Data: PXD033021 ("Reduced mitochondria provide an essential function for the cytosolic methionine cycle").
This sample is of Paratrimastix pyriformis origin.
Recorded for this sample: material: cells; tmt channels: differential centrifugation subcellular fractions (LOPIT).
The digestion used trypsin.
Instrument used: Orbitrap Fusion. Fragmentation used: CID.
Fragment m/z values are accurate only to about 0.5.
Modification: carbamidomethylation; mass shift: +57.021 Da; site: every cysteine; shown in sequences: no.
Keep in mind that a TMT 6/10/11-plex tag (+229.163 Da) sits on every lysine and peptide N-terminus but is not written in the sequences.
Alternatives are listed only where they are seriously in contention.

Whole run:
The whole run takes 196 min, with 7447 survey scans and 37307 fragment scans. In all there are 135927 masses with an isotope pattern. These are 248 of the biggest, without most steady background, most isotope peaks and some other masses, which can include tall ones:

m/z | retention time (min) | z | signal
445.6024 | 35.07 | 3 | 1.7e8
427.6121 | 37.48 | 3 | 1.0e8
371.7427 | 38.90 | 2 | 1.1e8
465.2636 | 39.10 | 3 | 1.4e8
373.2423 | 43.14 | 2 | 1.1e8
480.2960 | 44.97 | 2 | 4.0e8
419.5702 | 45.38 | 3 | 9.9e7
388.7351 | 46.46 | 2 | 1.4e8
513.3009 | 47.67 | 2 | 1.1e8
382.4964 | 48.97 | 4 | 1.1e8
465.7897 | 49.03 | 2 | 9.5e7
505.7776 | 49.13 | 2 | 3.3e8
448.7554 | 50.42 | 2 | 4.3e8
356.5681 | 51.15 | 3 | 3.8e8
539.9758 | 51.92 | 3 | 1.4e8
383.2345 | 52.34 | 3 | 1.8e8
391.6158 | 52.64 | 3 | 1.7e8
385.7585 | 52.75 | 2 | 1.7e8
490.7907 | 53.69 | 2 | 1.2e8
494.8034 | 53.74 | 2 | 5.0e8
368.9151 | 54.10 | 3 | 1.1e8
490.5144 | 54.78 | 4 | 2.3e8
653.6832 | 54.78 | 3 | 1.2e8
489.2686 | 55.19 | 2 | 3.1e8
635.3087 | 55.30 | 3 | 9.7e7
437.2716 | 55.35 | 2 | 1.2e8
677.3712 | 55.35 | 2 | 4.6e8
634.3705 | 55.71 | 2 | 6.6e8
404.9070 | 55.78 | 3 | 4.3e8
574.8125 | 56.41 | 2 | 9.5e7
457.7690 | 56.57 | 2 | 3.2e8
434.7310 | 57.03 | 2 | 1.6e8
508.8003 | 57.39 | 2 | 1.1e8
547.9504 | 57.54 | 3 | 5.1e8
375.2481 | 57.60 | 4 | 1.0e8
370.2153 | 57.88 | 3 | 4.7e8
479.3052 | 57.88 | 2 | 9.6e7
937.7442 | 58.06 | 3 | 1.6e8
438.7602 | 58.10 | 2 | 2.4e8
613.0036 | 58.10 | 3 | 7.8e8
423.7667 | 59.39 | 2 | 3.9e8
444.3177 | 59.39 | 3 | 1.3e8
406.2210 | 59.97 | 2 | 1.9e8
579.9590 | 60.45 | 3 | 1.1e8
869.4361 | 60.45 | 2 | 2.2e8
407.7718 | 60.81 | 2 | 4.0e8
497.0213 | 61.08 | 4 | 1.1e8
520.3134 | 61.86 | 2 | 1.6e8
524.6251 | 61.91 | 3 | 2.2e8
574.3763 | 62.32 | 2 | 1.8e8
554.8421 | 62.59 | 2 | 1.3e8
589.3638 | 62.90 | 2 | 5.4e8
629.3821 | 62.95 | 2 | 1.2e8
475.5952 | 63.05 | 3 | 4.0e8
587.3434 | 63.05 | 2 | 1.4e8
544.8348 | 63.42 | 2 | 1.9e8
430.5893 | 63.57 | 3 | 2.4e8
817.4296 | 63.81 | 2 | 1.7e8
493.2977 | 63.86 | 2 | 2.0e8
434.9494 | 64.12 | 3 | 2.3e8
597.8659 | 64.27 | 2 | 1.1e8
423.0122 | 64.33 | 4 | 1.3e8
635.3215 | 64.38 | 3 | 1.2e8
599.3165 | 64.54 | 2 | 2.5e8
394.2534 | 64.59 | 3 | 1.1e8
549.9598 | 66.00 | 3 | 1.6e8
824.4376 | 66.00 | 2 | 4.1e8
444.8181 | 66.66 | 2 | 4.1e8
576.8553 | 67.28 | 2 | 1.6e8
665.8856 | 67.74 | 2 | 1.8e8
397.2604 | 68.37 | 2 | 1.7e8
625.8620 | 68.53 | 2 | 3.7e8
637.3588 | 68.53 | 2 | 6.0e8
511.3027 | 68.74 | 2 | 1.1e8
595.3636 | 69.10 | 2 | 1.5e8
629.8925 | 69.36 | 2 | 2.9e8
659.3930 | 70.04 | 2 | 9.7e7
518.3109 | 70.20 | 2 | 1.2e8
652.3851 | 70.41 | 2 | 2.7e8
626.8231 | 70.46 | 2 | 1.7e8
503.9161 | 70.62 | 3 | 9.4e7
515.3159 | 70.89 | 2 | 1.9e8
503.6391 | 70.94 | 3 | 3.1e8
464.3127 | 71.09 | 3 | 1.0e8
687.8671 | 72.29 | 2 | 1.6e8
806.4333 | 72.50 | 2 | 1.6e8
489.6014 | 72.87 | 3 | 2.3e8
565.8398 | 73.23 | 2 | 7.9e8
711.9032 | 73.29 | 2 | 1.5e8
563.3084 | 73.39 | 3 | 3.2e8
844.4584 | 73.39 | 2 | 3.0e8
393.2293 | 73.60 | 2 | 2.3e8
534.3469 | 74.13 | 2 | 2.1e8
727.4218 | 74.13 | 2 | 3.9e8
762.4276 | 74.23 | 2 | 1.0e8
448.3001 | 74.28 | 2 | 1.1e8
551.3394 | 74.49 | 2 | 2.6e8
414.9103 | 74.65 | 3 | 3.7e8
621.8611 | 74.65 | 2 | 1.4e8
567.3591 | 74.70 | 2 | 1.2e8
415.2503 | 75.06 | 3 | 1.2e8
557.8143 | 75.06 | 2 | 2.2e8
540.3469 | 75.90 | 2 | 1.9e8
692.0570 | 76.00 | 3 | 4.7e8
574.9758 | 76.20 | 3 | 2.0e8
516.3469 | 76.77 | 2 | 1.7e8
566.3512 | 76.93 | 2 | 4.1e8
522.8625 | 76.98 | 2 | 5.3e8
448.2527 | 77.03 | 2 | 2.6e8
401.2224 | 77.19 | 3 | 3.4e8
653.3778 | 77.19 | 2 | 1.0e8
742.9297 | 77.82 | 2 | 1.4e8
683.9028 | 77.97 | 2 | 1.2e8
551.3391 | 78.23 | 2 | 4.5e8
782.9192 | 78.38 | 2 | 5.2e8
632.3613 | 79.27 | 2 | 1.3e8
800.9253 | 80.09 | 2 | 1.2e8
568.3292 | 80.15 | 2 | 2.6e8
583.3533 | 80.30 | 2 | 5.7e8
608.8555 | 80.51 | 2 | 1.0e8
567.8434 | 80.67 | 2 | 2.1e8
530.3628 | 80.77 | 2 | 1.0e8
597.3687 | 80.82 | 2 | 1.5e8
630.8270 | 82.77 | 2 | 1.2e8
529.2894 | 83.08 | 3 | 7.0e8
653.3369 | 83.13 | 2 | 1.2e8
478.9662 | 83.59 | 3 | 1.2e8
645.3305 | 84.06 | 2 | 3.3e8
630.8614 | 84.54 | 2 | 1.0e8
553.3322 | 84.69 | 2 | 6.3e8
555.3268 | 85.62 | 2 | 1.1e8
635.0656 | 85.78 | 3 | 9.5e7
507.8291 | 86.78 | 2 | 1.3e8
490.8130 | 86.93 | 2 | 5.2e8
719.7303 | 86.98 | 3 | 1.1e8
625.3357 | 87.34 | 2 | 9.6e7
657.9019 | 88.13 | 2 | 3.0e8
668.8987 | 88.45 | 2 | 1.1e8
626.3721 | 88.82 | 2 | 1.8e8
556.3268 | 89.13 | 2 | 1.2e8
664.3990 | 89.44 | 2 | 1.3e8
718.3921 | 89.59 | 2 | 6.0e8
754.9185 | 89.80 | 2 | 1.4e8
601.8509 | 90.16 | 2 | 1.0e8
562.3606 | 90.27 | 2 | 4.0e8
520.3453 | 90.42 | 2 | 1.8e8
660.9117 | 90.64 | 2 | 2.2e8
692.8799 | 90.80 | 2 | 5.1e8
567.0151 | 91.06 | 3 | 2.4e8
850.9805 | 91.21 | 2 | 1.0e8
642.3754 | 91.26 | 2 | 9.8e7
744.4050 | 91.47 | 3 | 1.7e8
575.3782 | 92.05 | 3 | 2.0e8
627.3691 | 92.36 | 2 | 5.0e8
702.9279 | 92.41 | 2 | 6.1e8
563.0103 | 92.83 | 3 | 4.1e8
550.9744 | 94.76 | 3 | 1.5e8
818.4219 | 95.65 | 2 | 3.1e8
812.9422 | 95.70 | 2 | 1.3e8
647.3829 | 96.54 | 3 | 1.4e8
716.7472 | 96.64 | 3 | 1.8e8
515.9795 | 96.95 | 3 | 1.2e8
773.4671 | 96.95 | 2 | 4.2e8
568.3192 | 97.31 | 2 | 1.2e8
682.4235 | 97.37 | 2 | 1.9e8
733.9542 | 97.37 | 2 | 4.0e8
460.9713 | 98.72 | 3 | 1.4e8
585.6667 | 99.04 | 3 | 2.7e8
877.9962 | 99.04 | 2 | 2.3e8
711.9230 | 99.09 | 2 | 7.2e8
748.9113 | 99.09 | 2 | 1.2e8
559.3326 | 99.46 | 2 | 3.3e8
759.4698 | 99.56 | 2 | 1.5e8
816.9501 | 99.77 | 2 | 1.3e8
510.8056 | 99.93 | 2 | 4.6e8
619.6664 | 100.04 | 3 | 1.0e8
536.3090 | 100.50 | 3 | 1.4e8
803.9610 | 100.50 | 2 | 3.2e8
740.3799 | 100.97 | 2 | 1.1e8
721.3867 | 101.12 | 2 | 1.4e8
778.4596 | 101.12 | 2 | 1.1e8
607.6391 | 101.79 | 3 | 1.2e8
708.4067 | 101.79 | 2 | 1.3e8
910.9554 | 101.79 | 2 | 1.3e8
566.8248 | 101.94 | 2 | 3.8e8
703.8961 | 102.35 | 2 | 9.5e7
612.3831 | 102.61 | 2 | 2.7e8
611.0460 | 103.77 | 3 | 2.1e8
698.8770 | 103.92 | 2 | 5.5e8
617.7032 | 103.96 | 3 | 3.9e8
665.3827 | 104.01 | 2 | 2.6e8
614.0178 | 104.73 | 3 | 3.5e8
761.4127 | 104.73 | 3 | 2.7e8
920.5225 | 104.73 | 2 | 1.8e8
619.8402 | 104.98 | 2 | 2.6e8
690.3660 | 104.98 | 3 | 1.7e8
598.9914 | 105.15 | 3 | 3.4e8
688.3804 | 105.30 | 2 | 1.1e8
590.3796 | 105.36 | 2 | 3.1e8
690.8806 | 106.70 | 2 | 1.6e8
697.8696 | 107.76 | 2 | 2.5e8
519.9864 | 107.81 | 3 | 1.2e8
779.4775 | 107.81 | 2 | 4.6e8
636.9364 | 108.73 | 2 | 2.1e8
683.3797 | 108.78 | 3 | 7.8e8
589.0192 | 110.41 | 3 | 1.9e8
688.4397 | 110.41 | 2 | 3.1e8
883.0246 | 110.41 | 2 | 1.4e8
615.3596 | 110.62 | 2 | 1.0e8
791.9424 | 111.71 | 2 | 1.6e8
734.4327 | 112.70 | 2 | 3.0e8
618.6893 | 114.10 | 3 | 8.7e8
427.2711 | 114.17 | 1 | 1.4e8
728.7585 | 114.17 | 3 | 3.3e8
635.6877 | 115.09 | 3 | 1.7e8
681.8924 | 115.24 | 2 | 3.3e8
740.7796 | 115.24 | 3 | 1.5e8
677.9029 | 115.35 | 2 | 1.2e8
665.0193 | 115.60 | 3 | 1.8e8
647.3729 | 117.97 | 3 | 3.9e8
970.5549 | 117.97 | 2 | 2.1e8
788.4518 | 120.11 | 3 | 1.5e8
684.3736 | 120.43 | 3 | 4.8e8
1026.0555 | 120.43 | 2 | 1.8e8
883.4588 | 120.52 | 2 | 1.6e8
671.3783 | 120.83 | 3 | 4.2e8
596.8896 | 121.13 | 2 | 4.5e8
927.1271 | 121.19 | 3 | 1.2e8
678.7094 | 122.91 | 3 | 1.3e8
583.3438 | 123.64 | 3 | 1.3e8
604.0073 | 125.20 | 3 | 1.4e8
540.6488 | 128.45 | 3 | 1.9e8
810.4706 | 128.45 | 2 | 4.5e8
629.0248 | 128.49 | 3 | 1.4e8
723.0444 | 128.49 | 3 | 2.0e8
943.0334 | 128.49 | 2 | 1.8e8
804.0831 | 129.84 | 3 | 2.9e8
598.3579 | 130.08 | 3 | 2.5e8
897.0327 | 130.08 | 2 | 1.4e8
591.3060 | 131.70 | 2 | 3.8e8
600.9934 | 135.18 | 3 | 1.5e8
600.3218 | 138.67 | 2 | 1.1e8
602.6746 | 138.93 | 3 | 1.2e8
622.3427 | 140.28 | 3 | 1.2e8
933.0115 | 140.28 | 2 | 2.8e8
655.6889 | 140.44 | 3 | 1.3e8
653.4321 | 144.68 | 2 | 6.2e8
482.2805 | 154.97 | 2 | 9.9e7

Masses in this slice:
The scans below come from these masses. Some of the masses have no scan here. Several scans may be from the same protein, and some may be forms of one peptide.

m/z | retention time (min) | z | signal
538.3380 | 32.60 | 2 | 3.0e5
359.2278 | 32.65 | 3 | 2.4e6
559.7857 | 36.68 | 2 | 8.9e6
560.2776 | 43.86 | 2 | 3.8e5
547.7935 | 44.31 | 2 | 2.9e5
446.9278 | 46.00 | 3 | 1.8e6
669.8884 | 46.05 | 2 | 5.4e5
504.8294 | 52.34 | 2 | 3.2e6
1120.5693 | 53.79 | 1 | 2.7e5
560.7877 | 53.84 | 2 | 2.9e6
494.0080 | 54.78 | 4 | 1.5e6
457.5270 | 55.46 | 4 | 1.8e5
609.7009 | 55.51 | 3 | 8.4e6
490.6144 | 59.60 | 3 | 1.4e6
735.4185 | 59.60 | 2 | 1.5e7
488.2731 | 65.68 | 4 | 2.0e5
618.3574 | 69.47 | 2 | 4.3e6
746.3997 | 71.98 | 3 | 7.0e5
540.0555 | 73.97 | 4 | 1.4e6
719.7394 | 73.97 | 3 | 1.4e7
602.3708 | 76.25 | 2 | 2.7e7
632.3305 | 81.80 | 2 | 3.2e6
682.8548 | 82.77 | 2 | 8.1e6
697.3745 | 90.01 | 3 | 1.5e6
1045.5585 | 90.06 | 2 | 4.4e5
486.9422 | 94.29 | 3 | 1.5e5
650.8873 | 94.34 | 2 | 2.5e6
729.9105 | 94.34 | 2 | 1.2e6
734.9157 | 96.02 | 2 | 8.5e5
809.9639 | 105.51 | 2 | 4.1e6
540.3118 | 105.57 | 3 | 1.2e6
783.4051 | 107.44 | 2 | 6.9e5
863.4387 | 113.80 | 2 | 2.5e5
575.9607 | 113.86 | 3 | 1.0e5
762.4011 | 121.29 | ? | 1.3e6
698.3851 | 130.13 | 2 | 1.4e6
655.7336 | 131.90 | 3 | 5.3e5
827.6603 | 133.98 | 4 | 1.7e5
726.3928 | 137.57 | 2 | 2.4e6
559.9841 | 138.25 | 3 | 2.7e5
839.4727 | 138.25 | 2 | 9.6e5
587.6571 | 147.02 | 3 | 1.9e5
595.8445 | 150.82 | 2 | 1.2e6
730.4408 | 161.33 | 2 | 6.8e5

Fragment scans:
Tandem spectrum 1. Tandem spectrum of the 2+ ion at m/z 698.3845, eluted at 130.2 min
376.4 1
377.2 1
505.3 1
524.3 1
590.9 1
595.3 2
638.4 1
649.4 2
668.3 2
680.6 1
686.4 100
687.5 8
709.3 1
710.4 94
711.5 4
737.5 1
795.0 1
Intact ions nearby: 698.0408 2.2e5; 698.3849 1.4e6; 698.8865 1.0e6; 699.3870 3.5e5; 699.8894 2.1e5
Peptide: FFADPPGFLR
Certainty: 85%
Other possibilities: n/a
What each peak is:
mz,ion
686.4,y6
710.4,b4
668.3,y6-H2O
687.5,y6 M+1
711.5,b4 M+1

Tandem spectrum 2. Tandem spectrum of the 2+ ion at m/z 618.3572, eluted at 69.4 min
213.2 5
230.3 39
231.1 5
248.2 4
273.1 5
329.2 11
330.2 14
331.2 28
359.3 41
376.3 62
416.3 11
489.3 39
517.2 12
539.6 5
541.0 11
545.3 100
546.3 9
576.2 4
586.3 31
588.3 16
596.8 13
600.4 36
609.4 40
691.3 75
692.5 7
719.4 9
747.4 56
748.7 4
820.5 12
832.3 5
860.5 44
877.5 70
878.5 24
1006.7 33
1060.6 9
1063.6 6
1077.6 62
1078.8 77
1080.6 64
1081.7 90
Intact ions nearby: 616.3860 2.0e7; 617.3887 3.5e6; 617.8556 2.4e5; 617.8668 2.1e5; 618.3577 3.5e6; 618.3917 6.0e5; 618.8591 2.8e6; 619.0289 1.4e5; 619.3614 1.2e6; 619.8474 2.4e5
Peptide: EGEAMLK
Certainty: 95%
Other possibilities: n/a
What each peak is:
mz,ion
376.3,y1
489.3,y2
691.3,y4
820.5,y5
877.5,y6
359.3,b1
416.3,b2
545.3,b3
747.4,b5
860.5,b6
331.2,a1
517.2,a3
588.3,a4
719.4,a5
609.4,p-H2O^2
546.3,b3 M+1
692.5,y4 M+1
878.5,y6 M+1

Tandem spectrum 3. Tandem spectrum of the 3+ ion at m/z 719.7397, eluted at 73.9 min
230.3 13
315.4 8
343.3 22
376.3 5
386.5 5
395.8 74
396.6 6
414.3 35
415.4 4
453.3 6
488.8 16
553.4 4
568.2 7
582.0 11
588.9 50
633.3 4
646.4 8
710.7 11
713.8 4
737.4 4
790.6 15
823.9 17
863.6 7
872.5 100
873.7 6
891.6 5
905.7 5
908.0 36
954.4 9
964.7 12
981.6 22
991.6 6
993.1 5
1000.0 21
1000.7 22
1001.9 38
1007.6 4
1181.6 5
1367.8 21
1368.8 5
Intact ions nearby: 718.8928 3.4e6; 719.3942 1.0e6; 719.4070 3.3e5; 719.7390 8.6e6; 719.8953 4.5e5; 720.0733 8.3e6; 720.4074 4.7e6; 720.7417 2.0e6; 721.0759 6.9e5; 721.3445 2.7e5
Peptide: LAPPEEDAEADGKK
Certainty: 99%
Other possibilities: n/a
What each peak is:
mz,ion
376.3,y1
790.6,y3
395.8,y3^2
905.7,y4
453.3,y4^2
488.8,y5^2
553.4,y6^2
588.9,y7^2
646.4,y8^2
710.7,y9^2
823.9,y11^2
872.5,y12^2
582.0,y12^3
908.0,y13^2
343.3,b1
414.3,b2
737.4,b5
981.6,b7
1181.6,b9
1367.8,b11
891.6,b13^2
863.6,y12-H2O^2
315.4,a1
386.5,a2
713.8,p-H2O^3
415.4,b2 M+1
1368.8,b11 M+1

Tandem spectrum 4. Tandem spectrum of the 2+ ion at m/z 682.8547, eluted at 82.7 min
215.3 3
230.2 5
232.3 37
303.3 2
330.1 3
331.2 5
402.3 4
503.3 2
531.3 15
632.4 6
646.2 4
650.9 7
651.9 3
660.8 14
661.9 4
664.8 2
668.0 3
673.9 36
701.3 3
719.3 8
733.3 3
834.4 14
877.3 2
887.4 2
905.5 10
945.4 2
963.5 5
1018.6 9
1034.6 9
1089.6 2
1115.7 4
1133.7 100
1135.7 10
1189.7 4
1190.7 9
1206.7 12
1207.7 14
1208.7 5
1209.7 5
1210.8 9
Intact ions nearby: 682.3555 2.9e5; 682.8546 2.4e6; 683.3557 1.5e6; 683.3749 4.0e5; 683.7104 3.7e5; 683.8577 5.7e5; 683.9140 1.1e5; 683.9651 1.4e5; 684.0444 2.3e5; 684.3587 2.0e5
Peptide: TAETSWLDGR
Certainty: 99%
Other possibilities: n/a
What each peak is:
mz,ion
232.3,y2
733.3,y6
834.4,y7
963.5,y8
1034.6,y9
331.2,b1
402.3,b2
531.3,b3
632.4,b4
719.3,b5
905.5,b6
1018.6,b7
1133.7,b8
1190.7,b9
215.3,y2-NH3
330.1,y3-NH3
945.4,y8-H2O
701.3,b5-H2O
887.4,b6-H2O
1115.7,b8-H2O
303.3,a1
503.3,a3
673.9,p-H2O^2

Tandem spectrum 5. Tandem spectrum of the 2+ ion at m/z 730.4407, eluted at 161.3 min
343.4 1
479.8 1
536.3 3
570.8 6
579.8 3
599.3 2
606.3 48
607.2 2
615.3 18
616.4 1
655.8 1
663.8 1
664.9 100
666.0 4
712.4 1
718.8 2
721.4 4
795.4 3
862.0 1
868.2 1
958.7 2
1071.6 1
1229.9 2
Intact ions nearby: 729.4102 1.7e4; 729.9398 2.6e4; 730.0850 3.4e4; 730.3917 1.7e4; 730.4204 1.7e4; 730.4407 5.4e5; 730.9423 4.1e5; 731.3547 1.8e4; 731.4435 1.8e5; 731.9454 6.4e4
Peptide: IGAGAPVYLSAVL
Certainty: 90%
Other possibilities: n/a
What each peak is:
mz,ion
343.4,b1
599.3,b5
795.4,b7
958.7,b8
1071.6,b9
1229.9,b11
615.3,b11^2
721.4,p-H2O^2

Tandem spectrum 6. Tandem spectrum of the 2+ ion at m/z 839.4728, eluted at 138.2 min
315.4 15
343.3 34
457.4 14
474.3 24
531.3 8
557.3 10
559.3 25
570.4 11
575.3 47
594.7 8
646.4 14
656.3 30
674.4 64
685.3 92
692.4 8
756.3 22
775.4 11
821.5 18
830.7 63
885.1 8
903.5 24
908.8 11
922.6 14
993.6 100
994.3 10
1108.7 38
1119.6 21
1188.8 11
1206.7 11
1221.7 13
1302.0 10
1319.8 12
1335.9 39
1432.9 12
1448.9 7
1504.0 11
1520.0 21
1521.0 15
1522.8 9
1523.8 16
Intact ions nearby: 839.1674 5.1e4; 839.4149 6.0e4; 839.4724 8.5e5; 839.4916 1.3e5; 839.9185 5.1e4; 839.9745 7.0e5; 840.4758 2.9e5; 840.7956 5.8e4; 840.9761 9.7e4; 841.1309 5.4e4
Peptide: LNLDAFSESIIAR
Certainty: 99%
Other possibilities: n/a
What each peak is:
mz,ion
559.3,y5
775.4,y7
922.6,y8
993.6,y9
1108.7,y10
1221.7,y11
1335.9,y12
343.3,b1
457.4,b2
570.4,b3
685.3,b4
756.3,b5
903.5,b6
1119.6,b8
1206.7,b9
1319.8,b10
1432.9,b11
1504.0,b12
1188.8,b9-H2O
315.4,a1
830.7,p-H2O^2

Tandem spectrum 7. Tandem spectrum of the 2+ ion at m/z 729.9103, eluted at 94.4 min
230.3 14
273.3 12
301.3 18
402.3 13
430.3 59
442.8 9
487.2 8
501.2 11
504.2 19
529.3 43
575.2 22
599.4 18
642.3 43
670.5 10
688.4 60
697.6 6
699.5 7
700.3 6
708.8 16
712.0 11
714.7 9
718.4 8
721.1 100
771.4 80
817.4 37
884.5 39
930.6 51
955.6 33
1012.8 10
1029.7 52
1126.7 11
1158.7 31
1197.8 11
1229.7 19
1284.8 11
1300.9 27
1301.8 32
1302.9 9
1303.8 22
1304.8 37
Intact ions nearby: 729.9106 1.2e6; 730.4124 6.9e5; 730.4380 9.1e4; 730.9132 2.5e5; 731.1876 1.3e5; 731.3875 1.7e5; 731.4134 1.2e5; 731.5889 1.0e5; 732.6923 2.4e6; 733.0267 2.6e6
Peptide: AEVLELAGNASR
Certainty: 99%
Other possibilities: n/a
What each peak is:
mz,ion
504.2,y5
575.2,y6
688.4,y7
817.4,y8
930.6,y9
1029.7,y10
1158.7,y11
301.3,b1
430.3,b2
529.3,b3
642.3,b4
771.4,b5
884.5,b6
955.6,b7
1126.7,b9
1197.8,b10
1284.8,b11
487.2,y5-NH3
273.3,a1
402.3,a2
501.2,a3
721.1,p-H2O^2

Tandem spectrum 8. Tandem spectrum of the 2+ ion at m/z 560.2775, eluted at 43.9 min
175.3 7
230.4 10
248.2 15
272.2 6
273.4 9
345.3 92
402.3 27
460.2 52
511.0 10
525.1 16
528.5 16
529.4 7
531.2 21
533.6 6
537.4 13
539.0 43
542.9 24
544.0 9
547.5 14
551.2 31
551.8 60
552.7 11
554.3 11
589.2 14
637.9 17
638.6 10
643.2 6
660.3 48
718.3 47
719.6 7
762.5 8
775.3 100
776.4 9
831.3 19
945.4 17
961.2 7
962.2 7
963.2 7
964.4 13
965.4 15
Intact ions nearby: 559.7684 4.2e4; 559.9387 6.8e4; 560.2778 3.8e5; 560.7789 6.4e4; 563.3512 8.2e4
Peptide: N[+0.9840]DEELNR
Certainty: 99%
Other possibilities: n/a
What each peak is:
mz,ion
175.3,y1
402.3,y3
531.2,y4
660.3,y5
775.3,y6
345.3,b1
460.2,b2
589.2,b3
718.3,b4
831.3,b5
945.4,b6
272.2,y2-NH3
643.2,y5-NH3
551.2,p-H2O^2
776.4,y6 M+1

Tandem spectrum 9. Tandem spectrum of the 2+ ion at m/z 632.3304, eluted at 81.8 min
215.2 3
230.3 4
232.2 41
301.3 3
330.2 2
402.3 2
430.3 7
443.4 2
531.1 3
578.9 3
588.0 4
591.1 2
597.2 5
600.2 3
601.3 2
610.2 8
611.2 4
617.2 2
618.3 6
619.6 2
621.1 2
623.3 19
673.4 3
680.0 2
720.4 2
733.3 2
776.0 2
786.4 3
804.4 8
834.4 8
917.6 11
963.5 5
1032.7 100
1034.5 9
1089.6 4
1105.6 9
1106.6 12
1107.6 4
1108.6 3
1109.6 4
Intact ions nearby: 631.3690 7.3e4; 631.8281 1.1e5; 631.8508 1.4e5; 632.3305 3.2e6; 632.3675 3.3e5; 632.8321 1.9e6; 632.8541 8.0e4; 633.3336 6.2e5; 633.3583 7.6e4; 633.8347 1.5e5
Compared with scan 4, the neutral mass is about 101.05 Da lighter. Shared peaks include scan 4's y2, y6, y7 and y8. Shifted by that mass: scan 4's b2 to 301.3 (b1 here), b3 to 430.3 (b2 here), b5 to 618.3 (b4 here), b6 to 804.4 (b5 here), b7 to 917.6 (b6 here).
Peptide: AETSWLDGR
Certainty: 99%
Other possibilities: n/a
What each peak is:
mz,ion
232.2,y2
733.3,y6
834.4,y7
963.5,y8
301.3,b1
430.3,b2
618.3,b4
804.4,b5
917.6,b6
1032.7,b7
1089.6,b8
215.2,y2-NH3
330.2,y3-NH3
786.4,b5-H2O
402.3,a2
623.3,p-H2O^2

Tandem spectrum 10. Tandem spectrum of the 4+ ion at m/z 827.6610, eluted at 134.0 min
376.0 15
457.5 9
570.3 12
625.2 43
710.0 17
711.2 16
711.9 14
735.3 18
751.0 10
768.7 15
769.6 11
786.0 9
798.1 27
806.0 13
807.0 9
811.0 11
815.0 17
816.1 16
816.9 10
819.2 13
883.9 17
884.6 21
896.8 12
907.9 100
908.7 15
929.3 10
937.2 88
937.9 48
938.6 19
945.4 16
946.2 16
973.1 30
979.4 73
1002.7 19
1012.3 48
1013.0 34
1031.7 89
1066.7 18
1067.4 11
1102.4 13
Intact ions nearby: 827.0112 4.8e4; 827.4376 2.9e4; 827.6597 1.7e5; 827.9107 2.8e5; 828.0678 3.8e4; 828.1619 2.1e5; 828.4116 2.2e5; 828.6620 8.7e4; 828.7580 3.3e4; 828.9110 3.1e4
Peptide: not identified

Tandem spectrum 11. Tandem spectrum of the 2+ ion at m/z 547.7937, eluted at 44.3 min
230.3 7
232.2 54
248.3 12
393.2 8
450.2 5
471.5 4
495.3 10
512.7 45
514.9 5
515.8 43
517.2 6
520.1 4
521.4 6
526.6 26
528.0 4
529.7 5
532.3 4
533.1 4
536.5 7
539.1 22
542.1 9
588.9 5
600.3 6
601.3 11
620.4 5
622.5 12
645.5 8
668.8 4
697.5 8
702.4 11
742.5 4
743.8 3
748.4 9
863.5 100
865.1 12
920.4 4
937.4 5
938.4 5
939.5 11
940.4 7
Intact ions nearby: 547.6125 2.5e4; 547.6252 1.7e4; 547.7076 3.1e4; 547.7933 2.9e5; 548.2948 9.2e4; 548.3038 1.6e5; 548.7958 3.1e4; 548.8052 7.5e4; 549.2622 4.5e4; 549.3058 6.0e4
Peptide: YGVAQDGR
Certainty: 99%
Other possibilities: n/a
What each peak is:
mz,ion
232.2,y2
645.5,y6
702.4,y7
393.2,b1
450.2,b2
620.4,b4
748.4,b5
863.5,b6
920.4,b7
532.3,b3-NH3
521.4,a3
539.1,p-H2O^2

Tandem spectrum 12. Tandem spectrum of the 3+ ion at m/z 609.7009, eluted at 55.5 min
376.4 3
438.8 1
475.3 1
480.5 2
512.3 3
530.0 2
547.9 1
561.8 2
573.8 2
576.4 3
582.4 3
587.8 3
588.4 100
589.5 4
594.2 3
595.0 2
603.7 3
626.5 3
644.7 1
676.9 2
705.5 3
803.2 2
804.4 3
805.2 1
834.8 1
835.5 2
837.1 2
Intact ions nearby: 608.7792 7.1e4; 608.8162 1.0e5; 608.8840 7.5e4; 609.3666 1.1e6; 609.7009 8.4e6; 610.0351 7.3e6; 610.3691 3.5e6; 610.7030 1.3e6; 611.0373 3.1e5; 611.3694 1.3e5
Peptide: KTSTM[+15.9949]VETVK
Certainty: 90%
Other possibilities: n/a
What each peak is:
mz,ion
376.4,y1
576.4,y3
705.5,y4
804.4,y5
512.3,b5^2
626.5,b7^2

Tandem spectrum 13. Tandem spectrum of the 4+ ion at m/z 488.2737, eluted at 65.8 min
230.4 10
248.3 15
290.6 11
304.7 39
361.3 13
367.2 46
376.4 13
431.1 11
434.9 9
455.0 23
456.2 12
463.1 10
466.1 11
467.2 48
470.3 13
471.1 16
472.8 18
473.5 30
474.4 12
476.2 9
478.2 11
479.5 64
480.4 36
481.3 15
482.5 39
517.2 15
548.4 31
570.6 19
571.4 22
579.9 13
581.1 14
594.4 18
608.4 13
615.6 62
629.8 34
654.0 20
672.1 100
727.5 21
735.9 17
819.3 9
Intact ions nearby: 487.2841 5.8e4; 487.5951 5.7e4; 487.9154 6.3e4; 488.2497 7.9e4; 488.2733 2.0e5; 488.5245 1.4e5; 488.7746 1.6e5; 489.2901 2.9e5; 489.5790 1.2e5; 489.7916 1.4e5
Peptide: HIQLAIRNDEELNR
Certainty: 98%
Other possibilities: n/a
What each peak is:
mz,ion
615.6,y10^2
672.1,y11^2
735.9,y12^2
367.2,b1
608.4,b3
304.7,b3^2
361.3,b4^2
517.2,b11^3

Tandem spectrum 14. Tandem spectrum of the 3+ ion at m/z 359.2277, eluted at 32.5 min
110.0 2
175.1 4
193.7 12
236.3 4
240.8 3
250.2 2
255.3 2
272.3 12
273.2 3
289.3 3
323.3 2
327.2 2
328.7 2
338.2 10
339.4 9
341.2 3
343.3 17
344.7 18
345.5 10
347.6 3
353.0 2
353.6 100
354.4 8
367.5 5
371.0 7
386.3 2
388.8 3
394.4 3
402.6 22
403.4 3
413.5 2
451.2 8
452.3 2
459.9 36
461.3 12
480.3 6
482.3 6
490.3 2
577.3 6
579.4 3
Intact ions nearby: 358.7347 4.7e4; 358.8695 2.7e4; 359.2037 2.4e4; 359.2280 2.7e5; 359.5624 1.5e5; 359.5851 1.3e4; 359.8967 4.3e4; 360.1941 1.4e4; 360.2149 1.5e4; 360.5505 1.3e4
Peptide: RLPHAPR
Certainty: 99%
Other possibilities: n/a
What each peak is:
mz,ion
175.1,y1
272.3,y2
343.3,y3
480.3,y4
240.8,y4^2
577.3,y5
289.3,y5^2
386.3,b1
193.7,b1^2
250.2,b2^2
402.6,b5^2
482.3,b2-NH3
579.4,b3-NH3
353.6,p-H2O^3
110.0,immonium H

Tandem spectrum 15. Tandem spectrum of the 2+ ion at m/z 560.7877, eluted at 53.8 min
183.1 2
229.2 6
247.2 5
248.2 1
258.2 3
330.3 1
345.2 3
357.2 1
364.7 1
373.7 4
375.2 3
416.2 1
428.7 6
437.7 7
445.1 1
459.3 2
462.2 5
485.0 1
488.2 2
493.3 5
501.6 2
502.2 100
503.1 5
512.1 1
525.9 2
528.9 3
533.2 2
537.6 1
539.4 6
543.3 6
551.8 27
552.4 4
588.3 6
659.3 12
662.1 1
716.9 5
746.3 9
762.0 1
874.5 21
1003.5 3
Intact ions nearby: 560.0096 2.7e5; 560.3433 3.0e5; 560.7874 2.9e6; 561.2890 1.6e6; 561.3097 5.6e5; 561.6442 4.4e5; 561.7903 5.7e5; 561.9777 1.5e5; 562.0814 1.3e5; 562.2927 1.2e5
Peptide: GTAEASQEV
Certainty: 99%
Other possibilities: n/a
What each peak is:
mz,ion
247.2,y2
375.2,y3
462.2,y4
533.2,y5
459.3,b3
588.3,b4
659.3,b5
746.3,b6
874.5,b7
1003.5,b8
229.2,y2-H2O
551.8,p-H2O^2

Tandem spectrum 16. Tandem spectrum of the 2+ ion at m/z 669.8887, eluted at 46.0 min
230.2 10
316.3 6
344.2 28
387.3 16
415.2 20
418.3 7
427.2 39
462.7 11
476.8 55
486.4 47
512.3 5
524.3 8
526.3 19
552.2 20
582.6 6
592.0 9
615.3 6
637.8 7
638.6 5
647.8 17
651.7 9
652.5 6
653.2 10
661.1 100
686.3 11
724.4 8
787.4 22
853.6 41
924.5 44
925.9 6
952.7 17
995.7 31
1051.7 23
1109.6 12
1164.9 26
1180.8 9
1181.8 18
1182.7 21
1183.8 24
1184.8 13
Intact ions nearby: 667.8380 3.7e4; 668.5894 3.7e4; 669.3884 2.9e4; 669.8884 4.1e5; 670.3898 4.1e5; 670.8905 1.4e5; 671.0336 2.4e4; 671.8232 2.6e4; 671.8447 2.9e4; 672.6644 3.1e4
Peptide: NAHTAEVVIR
Certainty: 99%
Other possibilities: n/a
What each peak is:
mz,ion
486.4,y4
615.3,y5
686.3,y6
787.4,y7
924.5,y8
462.7,y8^2
995.7,y9
344.2,b1
415.2,b2
552.2,b3
653.2,b4
724.4,b5
853.6,b6
427.2,b6^2
952.7,b7
476.8,b7^2
1051.7,b8
526.3,b8^2
1164.9,b9
418.3,b6-H2O^2
316.3,a1
524.3,a3
387.3,y3 or a2
661.1,p-H2O^2

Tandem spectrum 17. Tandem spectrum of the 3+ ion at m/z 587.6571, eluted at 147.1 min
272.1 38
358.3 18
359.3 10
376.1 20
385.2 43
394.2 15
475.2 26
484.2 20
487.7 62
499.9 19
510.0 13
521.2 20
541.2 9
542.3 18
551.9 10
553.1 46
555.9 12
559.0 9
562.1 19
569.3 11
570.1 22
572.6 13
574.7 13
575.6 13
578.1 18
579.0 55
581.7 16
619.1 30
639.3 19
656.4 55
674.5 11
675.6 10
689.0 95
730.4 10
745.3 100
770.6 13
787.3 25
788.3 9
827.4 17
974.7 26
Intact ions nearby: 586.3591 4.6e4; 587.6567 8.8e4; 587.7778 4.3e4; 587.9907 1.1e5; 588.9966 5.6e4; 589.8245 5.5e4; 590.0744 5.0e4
Peptide: no confident match

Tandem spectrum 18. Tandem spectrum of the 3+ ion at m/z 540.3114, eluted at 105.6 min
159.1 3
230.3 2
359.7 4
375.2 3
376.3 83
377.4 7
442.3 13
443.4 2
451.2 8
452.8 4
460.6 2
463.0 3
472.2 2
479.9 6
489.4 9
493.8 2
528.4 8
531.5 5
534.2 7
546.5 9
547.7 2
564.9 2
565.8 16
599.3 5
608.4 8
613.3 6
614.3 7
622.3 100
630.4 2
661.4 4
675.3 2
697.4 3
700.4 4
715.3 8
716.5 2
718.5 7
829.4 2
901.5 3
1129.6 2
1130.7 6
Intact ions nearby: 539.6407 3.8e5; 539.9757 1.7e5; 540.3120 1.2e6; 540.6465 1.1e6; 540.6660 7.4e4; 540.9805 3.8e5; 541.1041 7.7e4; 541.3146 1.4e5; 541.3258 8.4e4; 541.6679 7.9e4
Peptide: GVEVTWGDGIK
Certainty: 99%
Other possibilities: n/a
What each peak is:
mz,ion
376.3,y1
489.4,y2
546.5,y3
661.4,y4
718.5,y5
359.7,y5^2
452.8,y6^2
715.3,b5
901.5,b6
451.2,b6^2
479.9,b7^2
1130.7,b9
565.8,b9^2
622.3,b10^2
608.4,y9-H2O^2
697.4,b5-H2O
442.3,b6-H2O^2
613.3,b10-H2O^2
528.4,b8-H2O^2 or y3-H2O
159.1,immonium W
377.4,y1 M+1
716.5,b5 M+1

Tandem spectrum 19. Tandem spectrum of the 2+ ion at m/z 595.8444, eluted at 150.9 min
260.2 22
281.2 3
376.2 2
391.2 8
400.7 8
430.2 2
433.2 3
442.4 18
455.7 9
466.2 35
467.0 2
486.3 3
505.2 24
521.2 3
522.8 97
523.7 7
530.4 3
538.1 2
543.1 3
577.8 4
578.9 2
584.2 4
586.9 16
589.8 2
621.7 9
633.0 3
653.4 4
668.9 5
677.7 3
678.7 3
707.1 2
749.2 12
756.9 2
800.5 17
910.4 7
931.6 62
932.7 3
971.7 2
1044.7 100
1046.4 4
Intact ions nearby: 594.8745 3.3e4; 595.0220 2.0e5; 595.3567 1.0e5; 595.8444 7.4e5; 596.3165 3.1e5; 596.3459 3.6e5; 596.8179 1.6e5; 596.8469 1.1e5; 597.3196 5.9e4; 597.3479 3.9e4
Peptide: VIPNFMIQ
Certainty: 99%
Other possibilities: n/a
What each peak is:
mz,ion
260.2,y2
391.2,y3
749.2,y6
442.4,b2
653.4,b4
800.5,b5
931.6,b6
1044.7,b7
586.9,p-H2O^2
932.7,b6 M+1

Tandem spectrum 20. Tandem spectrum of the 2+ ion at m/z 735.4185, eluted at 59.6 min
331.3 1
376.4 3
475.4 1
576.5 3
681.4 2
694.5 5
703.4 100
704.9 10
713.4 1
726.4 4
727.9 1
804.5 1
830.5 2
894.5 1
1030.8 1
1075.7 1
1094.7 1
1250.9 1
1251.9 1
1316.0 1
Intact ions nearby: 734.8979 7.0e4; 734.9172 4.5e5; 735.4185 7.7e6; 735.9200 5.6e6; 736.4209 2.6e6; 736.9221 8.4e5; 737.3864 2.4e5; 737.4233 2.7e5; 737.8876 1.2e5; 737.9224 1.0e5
Peptide: TSTM[+15.9949]VETVK
Certainty: 90%
Other possibilities: n/a
What each peak is:
mz,ion
376.4,y1
475.4,y2
576.5,y3
331.3,b1
894.5,b6
726.4,p-H2O^2

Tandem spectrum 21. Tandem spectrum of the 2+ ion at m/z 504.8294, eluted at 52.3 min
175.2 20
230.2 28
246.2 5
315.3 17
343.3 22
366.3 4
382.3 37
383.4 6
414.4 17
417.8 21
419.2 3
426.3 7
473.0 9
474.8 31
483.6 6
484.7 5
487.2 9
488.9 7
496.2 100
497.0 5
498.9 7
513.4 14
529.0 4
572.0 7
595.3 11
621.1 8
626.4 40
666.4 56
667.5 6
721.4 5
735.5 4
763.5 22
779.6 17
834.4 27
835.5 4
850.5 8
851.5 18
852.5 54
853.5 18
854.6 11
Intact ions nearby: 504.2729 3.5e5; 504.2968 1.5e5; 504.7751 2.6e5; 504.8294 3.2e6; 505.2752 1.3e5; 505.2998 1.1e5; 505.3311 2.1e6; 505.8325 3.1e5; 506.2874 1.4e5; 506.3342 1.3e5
Peptide: IAVIHAR
Certainty: 99%
Other possibilities: n/a
What each peak is:
mz,ion
175.2,y1
246.2,y2
595.3,y5
666.4,y6
343.3,b1
414.4,b2
513.4,b3
626.4,b4
763.5,b5
382.3,b5^2
834.4,b6
417.8,b6^2
366.3,y3-NH3
315.3,a1
735.5,a5
667.5,y6 M+1
835.5,b6 M+1

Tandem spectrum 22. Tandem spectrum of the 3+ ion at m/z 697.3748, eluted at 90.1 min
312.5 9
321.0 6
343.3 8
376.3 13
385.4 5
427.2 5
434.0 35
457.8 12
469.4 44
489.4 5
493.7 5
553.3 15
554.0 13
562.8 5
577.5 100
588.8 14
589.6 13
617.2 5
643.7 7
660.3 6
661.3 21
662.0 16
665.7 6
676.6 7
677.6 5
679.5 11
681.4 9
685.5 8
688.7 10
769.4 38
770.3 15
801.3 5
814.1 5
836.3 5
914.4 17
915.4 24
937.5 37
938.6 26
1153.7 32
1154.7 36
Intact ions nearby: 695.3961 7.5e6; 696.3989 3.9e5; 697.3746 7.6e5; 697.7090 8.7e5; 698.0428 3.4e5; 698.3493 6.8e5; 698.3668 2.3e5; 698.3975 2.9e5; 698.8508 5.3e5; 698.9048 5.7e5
Peptide: LPNSQPAPAAPVDAEVER
Certainty: 90%
Other possibilities: n/a
What each peak is:
mz,ion
914.4,y8
457.8,y8^2
493.7,y9^2
1153.7,y11
577.5,y11^2
661.3,y13^2
343.3,b1
769.4,b5
434.0,b6^2
937.5,b7
469.4,b7^2
553.3,b9^2
588.8,b10^2
770.3,b5 M+1
938.6,b7 M+1

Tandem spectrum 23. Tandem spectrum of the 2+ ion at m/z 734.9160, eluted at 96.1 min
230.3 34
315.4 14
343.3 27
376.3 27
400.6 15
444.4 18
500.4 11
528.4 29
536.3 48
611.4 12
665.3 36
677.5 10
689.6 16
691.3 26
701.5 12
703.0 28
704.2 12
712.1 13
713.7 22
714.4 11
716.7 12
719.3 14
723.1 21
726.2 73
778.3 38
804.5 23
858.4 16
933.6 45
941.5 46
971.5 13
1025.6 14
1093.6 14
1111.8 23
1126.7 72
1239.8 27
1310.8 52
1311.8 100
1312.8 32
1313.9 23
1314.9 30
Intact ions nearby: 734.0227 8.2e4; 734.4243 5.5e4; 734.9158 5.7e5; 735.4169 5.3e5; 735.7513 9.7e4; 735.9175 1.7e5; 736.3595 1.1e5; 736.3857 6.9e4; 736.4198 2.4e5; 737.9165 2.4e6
Peptide: LGQYLECK
Certainty: 99%
Other possibilities: n/a
What each peak is:
mz,ion
376.3,y1
536.3,y2
665.3,y3
778.3,y4
941.5,y5
1126.7,y7
343.3,b1
528.4,b3
691.3,b4
804.5,b5
933.6,b6
1093.6,b7
315.4,a1
500.4,a3
726.2,p-H2O^2

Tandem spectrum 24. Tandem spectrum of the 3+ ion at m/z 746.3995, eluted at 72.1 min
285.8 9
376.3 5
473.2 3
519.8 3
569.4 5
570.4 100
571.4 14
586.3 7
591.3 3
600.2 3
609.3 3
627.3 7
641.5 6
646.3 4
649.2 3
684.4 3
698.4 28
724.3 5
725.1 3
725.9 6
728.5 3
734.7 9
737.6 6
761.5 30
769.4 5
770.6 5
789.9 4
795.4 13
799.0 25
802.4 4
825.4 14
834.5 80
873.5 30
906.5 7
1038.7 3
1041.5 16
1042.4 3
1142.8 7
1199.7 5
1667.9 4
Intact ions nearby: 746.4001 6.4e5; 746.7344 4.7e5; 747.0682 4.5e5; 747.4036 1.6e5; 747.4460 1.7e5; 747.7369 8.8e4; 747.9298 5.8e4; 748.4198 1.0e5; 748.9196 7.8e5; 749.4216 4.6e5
Peptide: EEAGADAPATGPATAGAPPK
Certainty: 99%
Other possibilities: n/a
What each peak is:
mz,ion
376.3,y1
473.2,y2
570.4,y3
285.8,y3^2
641.5,y4
698.4,y5
769.4,y6
1038.7,y9
519.8,y9^2
802.4,b6
873.5,b7
1041.5,b9
1199.7,b11
600.2,b11^2
684.4,b13^2
734.7,b14^2
799.0,b16^2
1667.9,b17
834.5,b17^2
591.3,b11-H2O^2
725.9,b14-H2O^2
761.5,b15-H2O^2
789.9,b16-H2O^2
825.4,b17-H2O^2
571.4,y3 M+1
1042.4,b9 M+1

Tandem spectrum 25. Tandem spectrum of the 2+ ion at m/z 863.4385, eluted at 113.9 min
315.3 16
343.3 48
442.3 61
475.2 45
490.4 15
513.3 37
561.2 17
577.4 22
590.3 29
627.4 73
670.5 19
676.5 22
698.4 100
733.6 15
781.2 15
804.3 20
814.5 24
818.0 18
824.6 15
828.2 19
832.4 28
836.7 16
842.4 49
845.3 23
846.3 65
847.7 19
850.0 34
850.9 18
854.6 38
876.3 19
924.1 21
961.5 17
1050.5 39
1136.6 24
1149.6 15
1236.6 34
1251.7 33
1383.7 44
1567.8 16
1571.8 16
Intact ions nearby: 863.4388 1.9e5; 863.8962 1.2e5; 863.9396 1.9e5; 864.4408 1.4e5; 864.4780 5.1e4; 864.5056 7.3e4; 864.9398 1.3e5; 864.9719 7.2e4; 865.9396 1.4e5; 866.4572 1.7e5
Peptide: IFSVAEMEDNSVR
Certainty: 99%
Other possibilities: n/a
What each peak is:
mz,ion
475.2,y4
590.3,y5
1050.5,y9
1149.6,y10
1236.6,y11
1383.7,y12
343.3,b1
490.4,b2
577.4,b3
676.5,b4
1136.6,b8
1251.7,b9
832.4,y7-H2O
961.5,y8-H2O
315.3,a1
854.6,p-H2O^2

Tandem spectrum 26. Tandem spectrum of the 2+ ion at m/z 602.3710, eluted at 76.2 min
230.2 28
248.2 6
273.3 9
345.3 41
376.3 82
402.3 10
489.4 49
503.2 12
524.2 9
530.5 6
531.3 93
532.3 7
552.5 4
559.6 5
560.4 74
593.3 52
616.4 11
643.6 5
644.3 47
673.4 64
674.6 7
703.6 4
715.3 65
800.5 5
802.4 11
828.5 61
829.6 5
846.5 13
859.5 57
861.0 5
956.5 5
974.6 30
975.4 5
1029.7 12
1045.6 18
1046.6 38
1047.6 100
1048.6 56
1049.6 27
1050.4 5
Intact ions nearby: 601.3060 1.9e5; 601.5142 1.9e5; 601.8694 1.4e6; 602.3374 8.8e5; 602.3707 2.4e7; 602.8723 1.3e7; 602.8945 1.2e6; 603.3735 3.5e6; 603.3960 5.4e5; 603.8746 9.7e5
Peptide: DGEIAIK
Certainty: 99%
Other possibilities: n/a
What each peak is:
mz,ion
376.3,y1
489.4,y2
560.4,y3
673.4,y4
802.4,y5
859.5,y6
345.3,b1
402.3,b2
531.3,b3
644.3,b4
715.3,b5
828.5,b6
503.2,a3
616.4,a4
800.5,a6
593.3,p-H2O^2
532.3,b3 M+1
674.6,y4 M+1
829.6,b6 M+1

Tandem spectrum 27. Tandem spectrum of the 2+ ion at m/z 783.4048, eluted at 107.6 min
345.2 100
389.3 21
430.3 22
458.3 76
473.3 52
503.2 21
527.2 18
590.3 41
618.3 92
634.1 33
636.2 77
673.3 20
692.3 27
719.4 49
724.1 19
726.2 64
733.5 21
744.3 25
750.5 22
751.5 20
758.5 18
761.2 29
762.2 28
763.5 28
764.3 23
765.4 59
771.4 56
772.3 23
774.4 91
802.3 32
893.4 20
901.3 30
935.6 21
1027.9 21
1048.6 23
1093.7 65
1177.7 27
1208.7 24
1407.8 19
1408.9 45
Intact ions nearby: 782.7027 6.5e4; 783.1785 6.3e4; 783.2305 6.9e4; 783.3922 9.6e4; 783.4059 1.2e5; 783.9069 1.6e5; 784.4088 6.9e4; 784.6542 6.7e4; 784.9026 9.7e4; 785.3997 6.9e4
Peptide: QDAEEVFETLR
Certainty: 99%
Other possibilities: n/a
What each peak is:
mz,ion
389.3,y3
893.4,y7
1093.7,y9
1208.7,y10
473.3,b2
673.3,b4
802.3,b5
901.3,b6
1048.6,b7
1177.7,b8
527.2,b3-NH3
774.4,p-H2O^2

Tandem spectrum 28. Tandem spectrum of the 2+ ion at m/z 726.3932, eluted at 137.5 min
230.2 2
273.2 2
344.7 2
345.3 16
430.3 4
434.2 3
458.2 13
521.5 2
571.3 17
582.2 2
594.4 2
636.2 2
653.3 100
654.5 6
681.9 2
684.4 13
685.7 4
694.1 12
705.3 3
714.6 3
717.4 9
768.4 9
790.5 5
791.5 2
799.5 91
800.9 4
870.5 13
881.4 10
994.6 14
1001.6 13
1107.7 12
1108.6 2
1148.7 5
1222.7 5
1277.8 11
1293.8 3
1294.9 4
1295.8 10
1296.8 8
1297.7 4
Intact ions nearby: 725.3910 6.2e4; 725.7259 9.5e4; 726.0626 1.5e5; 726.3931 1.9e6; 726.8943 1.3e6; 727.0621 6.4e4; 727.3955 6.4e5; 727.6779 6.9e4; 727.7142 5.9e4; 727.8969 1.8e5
Peptide: DILIDAMFER
Certainty: 99%
Other possibilities: n/a
What each peak is:
mz,ion
653.3,y5
768.4,y6
881.4,y7
994.6,y8
1107.7,y9
345.3,b1
458.2,b2
571.3,b3
684.4,b4
799.5,b5
870.5,b6
1001.6,b7
1148.7,b8
1277.8,b9
434.2,y3-NH3
430.3,a2
717.4,p-H2O^2
1108.6,y9 M+1

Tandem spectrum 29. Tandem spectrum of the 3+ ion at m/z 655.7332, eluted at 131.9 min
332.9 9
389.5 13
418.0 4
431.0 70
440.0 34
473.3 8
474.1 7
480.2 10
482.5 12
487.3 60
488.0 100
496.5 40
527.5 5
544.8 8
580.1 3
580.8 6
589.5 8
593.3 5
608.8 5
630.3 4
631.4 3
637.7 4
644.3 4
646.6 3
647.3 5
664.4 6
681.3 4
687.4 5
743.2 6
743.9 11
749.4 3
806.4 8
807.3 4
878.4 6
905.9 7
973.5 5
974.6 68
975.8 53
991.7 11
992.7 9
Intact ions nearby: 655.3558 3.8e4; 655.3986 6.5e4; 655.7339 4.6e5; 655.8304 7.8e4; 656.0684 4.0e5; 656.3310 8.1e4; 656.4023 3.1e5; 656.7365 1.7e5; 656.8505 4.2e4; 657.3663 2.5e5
Peptide: LLAHITIPAGGVLPNIH
Certainty: 99%
Other possibilities: n/a
What each peak is:
mz,ion
480.2,y4
593.3,y5
749.4,y7
806.4,y8
974.6,y10
488.0,y10^2
664.4,b4
332.9,b4^2
389.5,b5^2
878.4,b6
440.0,b6^2
991.7,b7
496.5,b7^2
608.8,b10^2
743.9,b13^2
807.3,y8 M+1
975.8,y10 M+1

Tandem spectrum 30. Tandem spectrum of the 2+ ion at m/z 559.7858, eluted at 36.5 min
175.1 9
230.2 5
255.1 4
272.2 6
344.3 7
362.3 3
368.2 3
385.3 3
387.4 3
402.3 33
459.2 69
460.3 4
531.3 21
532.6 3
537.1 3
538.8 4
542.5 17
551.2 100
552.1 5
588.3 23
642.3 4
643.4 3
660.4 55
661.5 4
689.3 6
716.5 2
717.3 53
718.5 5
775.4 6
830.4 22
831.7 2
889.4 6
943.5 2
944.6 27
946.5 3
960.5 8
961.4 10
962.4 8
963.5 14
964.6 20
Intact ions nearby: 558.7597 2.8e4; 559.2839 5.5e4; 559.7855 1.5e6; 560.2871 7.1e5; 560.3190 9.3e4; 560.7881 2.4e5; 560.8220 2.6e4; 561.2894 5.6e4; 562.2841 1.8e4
Relative to scan 8, the neutral mass is about 0.98 Da lighter. Shared peaks include that scan's y1, y3, y4, y5 and y6.
Peptide: NDEELNR
Certainty: 99%
Other possibilities: n/a
What each peak is:
mz,ion
175.1,y1
402.3,y3
531.3,y4
660.4,y5
775.4,y6
344.3,b1
459.2,b2
588.3,b3
717.3,b4
830.4,b5
944.6,b6
272.2,y2-NH3
385.3,y3-NH3
642.3,y5-H2O
551.2,p-H2O^2
460.3,b2 M+1
661.5,y5 M+1
718.5,b4 M+1

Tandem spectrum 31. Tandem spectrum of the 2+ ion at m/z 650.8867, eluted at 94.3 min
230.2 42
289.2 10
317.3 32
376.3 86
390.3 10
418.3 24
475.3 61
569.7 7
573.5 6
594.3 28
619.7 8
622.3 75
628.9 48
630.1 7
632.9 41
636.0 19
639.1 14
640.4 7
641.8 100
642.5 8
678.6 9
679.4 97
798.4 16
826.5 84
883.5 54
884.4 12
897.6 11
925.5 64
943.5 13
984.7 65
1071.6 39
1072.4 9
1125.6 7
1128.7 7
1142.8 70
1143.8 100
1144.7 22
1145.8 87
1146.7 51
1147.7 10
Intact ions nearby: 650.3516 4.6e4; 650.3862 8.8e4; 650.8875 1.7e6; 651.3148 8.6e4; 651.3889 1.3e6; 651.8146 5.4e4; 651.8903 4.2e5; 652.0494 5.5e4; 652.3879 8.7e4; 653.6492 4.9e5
Peptide: STGFGFVK
Certainty: 99%
Other possibilities: n/a
What each peak is:
mz,ion
376.3,y1
826.5,y5
883.5,y6
984.7,y7
317.3,b1
418.3,b2
925.5,b7
289.2,a1
390.3,a2
594.3,a4
798.4,a6
897.6,a7
475.3,b3 or y2
622.3,b4 or y3
679.4,y4 or b5
641.8,p-H2O^2
884.4,y6 M+1

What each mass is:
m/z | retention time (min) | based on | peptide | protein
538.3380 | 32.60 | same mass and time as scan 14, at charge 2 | RLPHAPR | Cation-chloride cotransporter (A0ABQ8US18)
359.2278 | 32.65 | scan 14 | RLPHAPR | Cation-chloride cotransporter (A0ABQ8US18)
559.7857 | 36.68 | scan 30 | NDEELNR | Histone H2A (A0ABQ8U8Z0)
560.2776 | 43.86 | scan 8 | N[+0.9840]DEELNR | Histone H2A (A0ABQ8U8Z0)
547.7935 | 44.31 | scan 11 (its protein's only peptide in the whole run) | YGVAQDGR | Myotubularin-related protein 14 (A0ABQ8UJV5) (rests on one peptide)
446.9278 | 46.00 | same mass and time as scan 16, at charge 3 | NAHTAEVVIR | cAMP-dependent protein kinase type I regulatory subunit (A0ABQ8UAK6)
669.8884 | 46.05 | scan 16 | NAHTAEVVIR | cAMP-dependent protein kinase type I regulatory subunit (A0ABQ8UAK6)
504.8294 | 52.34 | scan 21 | IAVIHAR | Mitochondrial import receptor subunit TOM34 (A0ABQ8UN85)
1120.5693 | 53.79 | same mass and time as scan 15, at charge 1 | GTAEASQEV | Histone H2A (A0ABQ8U8Z0)
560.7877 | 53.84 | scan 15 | GTAEASQEV | Histone H2A (A0ABQ8U8Z0)
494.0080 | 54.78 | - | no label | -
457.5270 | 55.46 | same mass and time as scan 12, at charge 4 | KTSTM[+15.9949]VETVK | a variant or close relative of Histone H2A (A0ABQ8U8Z0)
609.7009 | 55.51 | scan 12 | KTSTM[+15.9949]VETVK | a variant or close relative of Histone H2A (A0ABQ8U8Z0)
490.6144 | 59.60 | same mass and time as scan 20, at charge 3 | TSTM[+15.9949]VETVK | a variant or close relative of Histone H2A (A0ABQ8U8Z0)
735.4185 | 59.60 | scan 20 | TSTM[+15.9949]VETVK | a variant or close relative of Histone H2A (A0ABQ8U8Z0)
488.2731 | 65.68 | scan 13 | HIQLAIRNDEELNR | Histone H2A (A0ABQ8U8Z0)
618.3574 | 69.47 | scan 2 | EGEAMLK | Histone H2A (A0ABQ8U8Z0)
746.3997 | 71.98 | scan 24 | EEAGADAPATGPATAGAPPK | RNA-binding motif protein (A0ABQ8UWZ7)
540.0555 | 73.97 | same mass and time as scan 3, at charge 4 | LAPPEEDAEADGKK | Cation-chloride cotransporter (A0ABQ8US18)
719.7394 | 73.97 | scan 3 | LAPPEEDAEADGKK | Cation-chloride cotransporter (A0ABQ8US18)
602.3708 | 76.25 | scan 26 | DGEIAIK | Mitochondrial import receptor subunit TOM34 (A0ABQ8UN85)
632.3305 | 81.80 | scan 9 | AETSWLDGR | Peptidyl-prolyl cis-trans isomerase (A0ABQ8US09)
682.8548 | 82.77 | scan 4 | TAETSWLDGR | Peptidyl-prolyl cis-trans isomerase (A0ABQ8US09)
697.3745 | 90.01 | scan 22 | LPNSQPAPAAPVDAEVER | Uncharacterized protein (A0ABQ8UN09)
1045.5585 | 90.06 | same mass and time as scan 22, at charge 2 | LPNSQPAPAAPVDAEVER | Uncharacterized protein (A0ABQ8UN09)
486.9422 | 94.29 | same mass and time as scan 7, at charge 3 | AEVLELAGNASR | Histone H2A (A0ABQ8U8Z0)
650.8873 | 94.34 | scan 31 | STGFGFVK | RNA-binding motif protein (A0ABQ8UWZ7)
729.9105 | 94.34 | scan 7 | AEVLELAGNASR | Histone H2A (A0ABQ8U8Z0)
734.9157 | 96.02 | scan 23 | LGQYLECK | DUF4200 domain-containing protein (A0ABQ8UC75)
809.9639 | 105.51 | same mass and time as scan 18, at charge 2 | GVEVTWGDGIK | Cation-chloride cotransporter (A0ABQ8US18)
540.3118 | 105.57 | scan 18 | GVEVTWGDGIK | Cation-chloride cotransporter (A0ABQ8US18)
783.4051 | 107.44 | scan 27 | QDAEEVFETLR | DUF4200 domain-containing protein (A0ABQ8UC75)
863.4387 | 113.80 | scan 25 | IFSVAEMEDNSVR | Cation-chloride cotransporter (A0ABQ8US18)
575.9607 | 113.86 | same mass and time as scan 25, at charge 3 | IFSVAEMEDNSVR | Cation-chloride cotransporter (A0ABQ8US18)
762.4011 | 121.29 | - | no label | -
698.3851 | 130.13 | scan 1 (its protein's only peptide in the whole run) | FFADPPGFLR | Mannosyltransferase (A0ABQ8UU14) (rests on one peptide)
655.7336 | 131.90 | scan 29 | LLAHITIPAGGVLPNIH | Histone H2A (A0ABQ8U8Z0)
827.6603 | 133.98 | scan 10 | no label | -
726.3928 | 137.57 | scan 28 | DILIDAMFER | cAMP-dependent protein kinase type I regulatory subunit (A0ABQ8UAK6)
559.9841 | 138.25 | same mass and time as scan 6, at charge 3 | LNLDAFSESIIAR | Cation-chloride cotransporter (A0ABQ8US18)
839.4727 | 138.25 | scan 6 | LNLDAFSESIIAR | Cation-chloride cotransporter (A0ABQ8US18)
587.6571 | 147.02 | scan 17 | no label | -
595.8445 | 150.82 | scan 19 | VIPNFMIQ | Peptidyl-prolyl cis-trans isomerase (A0ABQ8US09)
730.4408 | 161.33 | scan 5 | IGAGAPVYLSAVL | Histone H2A (A0ABQ8U8Z0)

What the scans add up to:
- Scans 2, 5, 7, 8, 12, 13, 15, 20, 29 and 30: 9 peptides of Histone H2A (PAPYR_10303, A0ABQ8U8Z0) or of its close relatives.
- Scans 3, 6, 14, 18 and 25: 5 peptides of Cation-chloride cotransporter (PAPYR_3333, A0ABQ8US18). These scans cover residues 40-53, 458-468, 661-673, 835-847 and 1027-1033 of its 1192 residues.
- Scans 4, 9 and 19: 3 peptides of Peptidyl-prolyl cis-trans isomerase (PAPYR_2271, A0ABQ8US09). These scans cover residues 101-108 and 161-170 of its 233 residues.
- Scans 16 and 28: 2 peptides of cAMP-dependent protein kinase type I regulatory subunit (PAPYR_9210, A0ABQ8UAK6). These scans cover residues 158-177 of its 396 residues.
- Scans 21 and 26: 2 peptides of Mitochondrial import receptor subunit TOM34 (PAPYR_3291, A0ABQ8UN85). These scans cover residues 200-206 and 258-264 of its 415 residues.
- Scans 23 and 27: 2 peptides of DUF4200 domain-containing protein (PAPYR_8424, A0ABQ8UC75). These scans cover residues 305-312 and 383-393 of its 618 residues.
- Scans 24 and 31: 2 peptides of RNA-binding motif protein (PAPYR_2334, A0ABQ8UWZ7). These scans cover residues 76-83 and 199-218 of its 528 residues.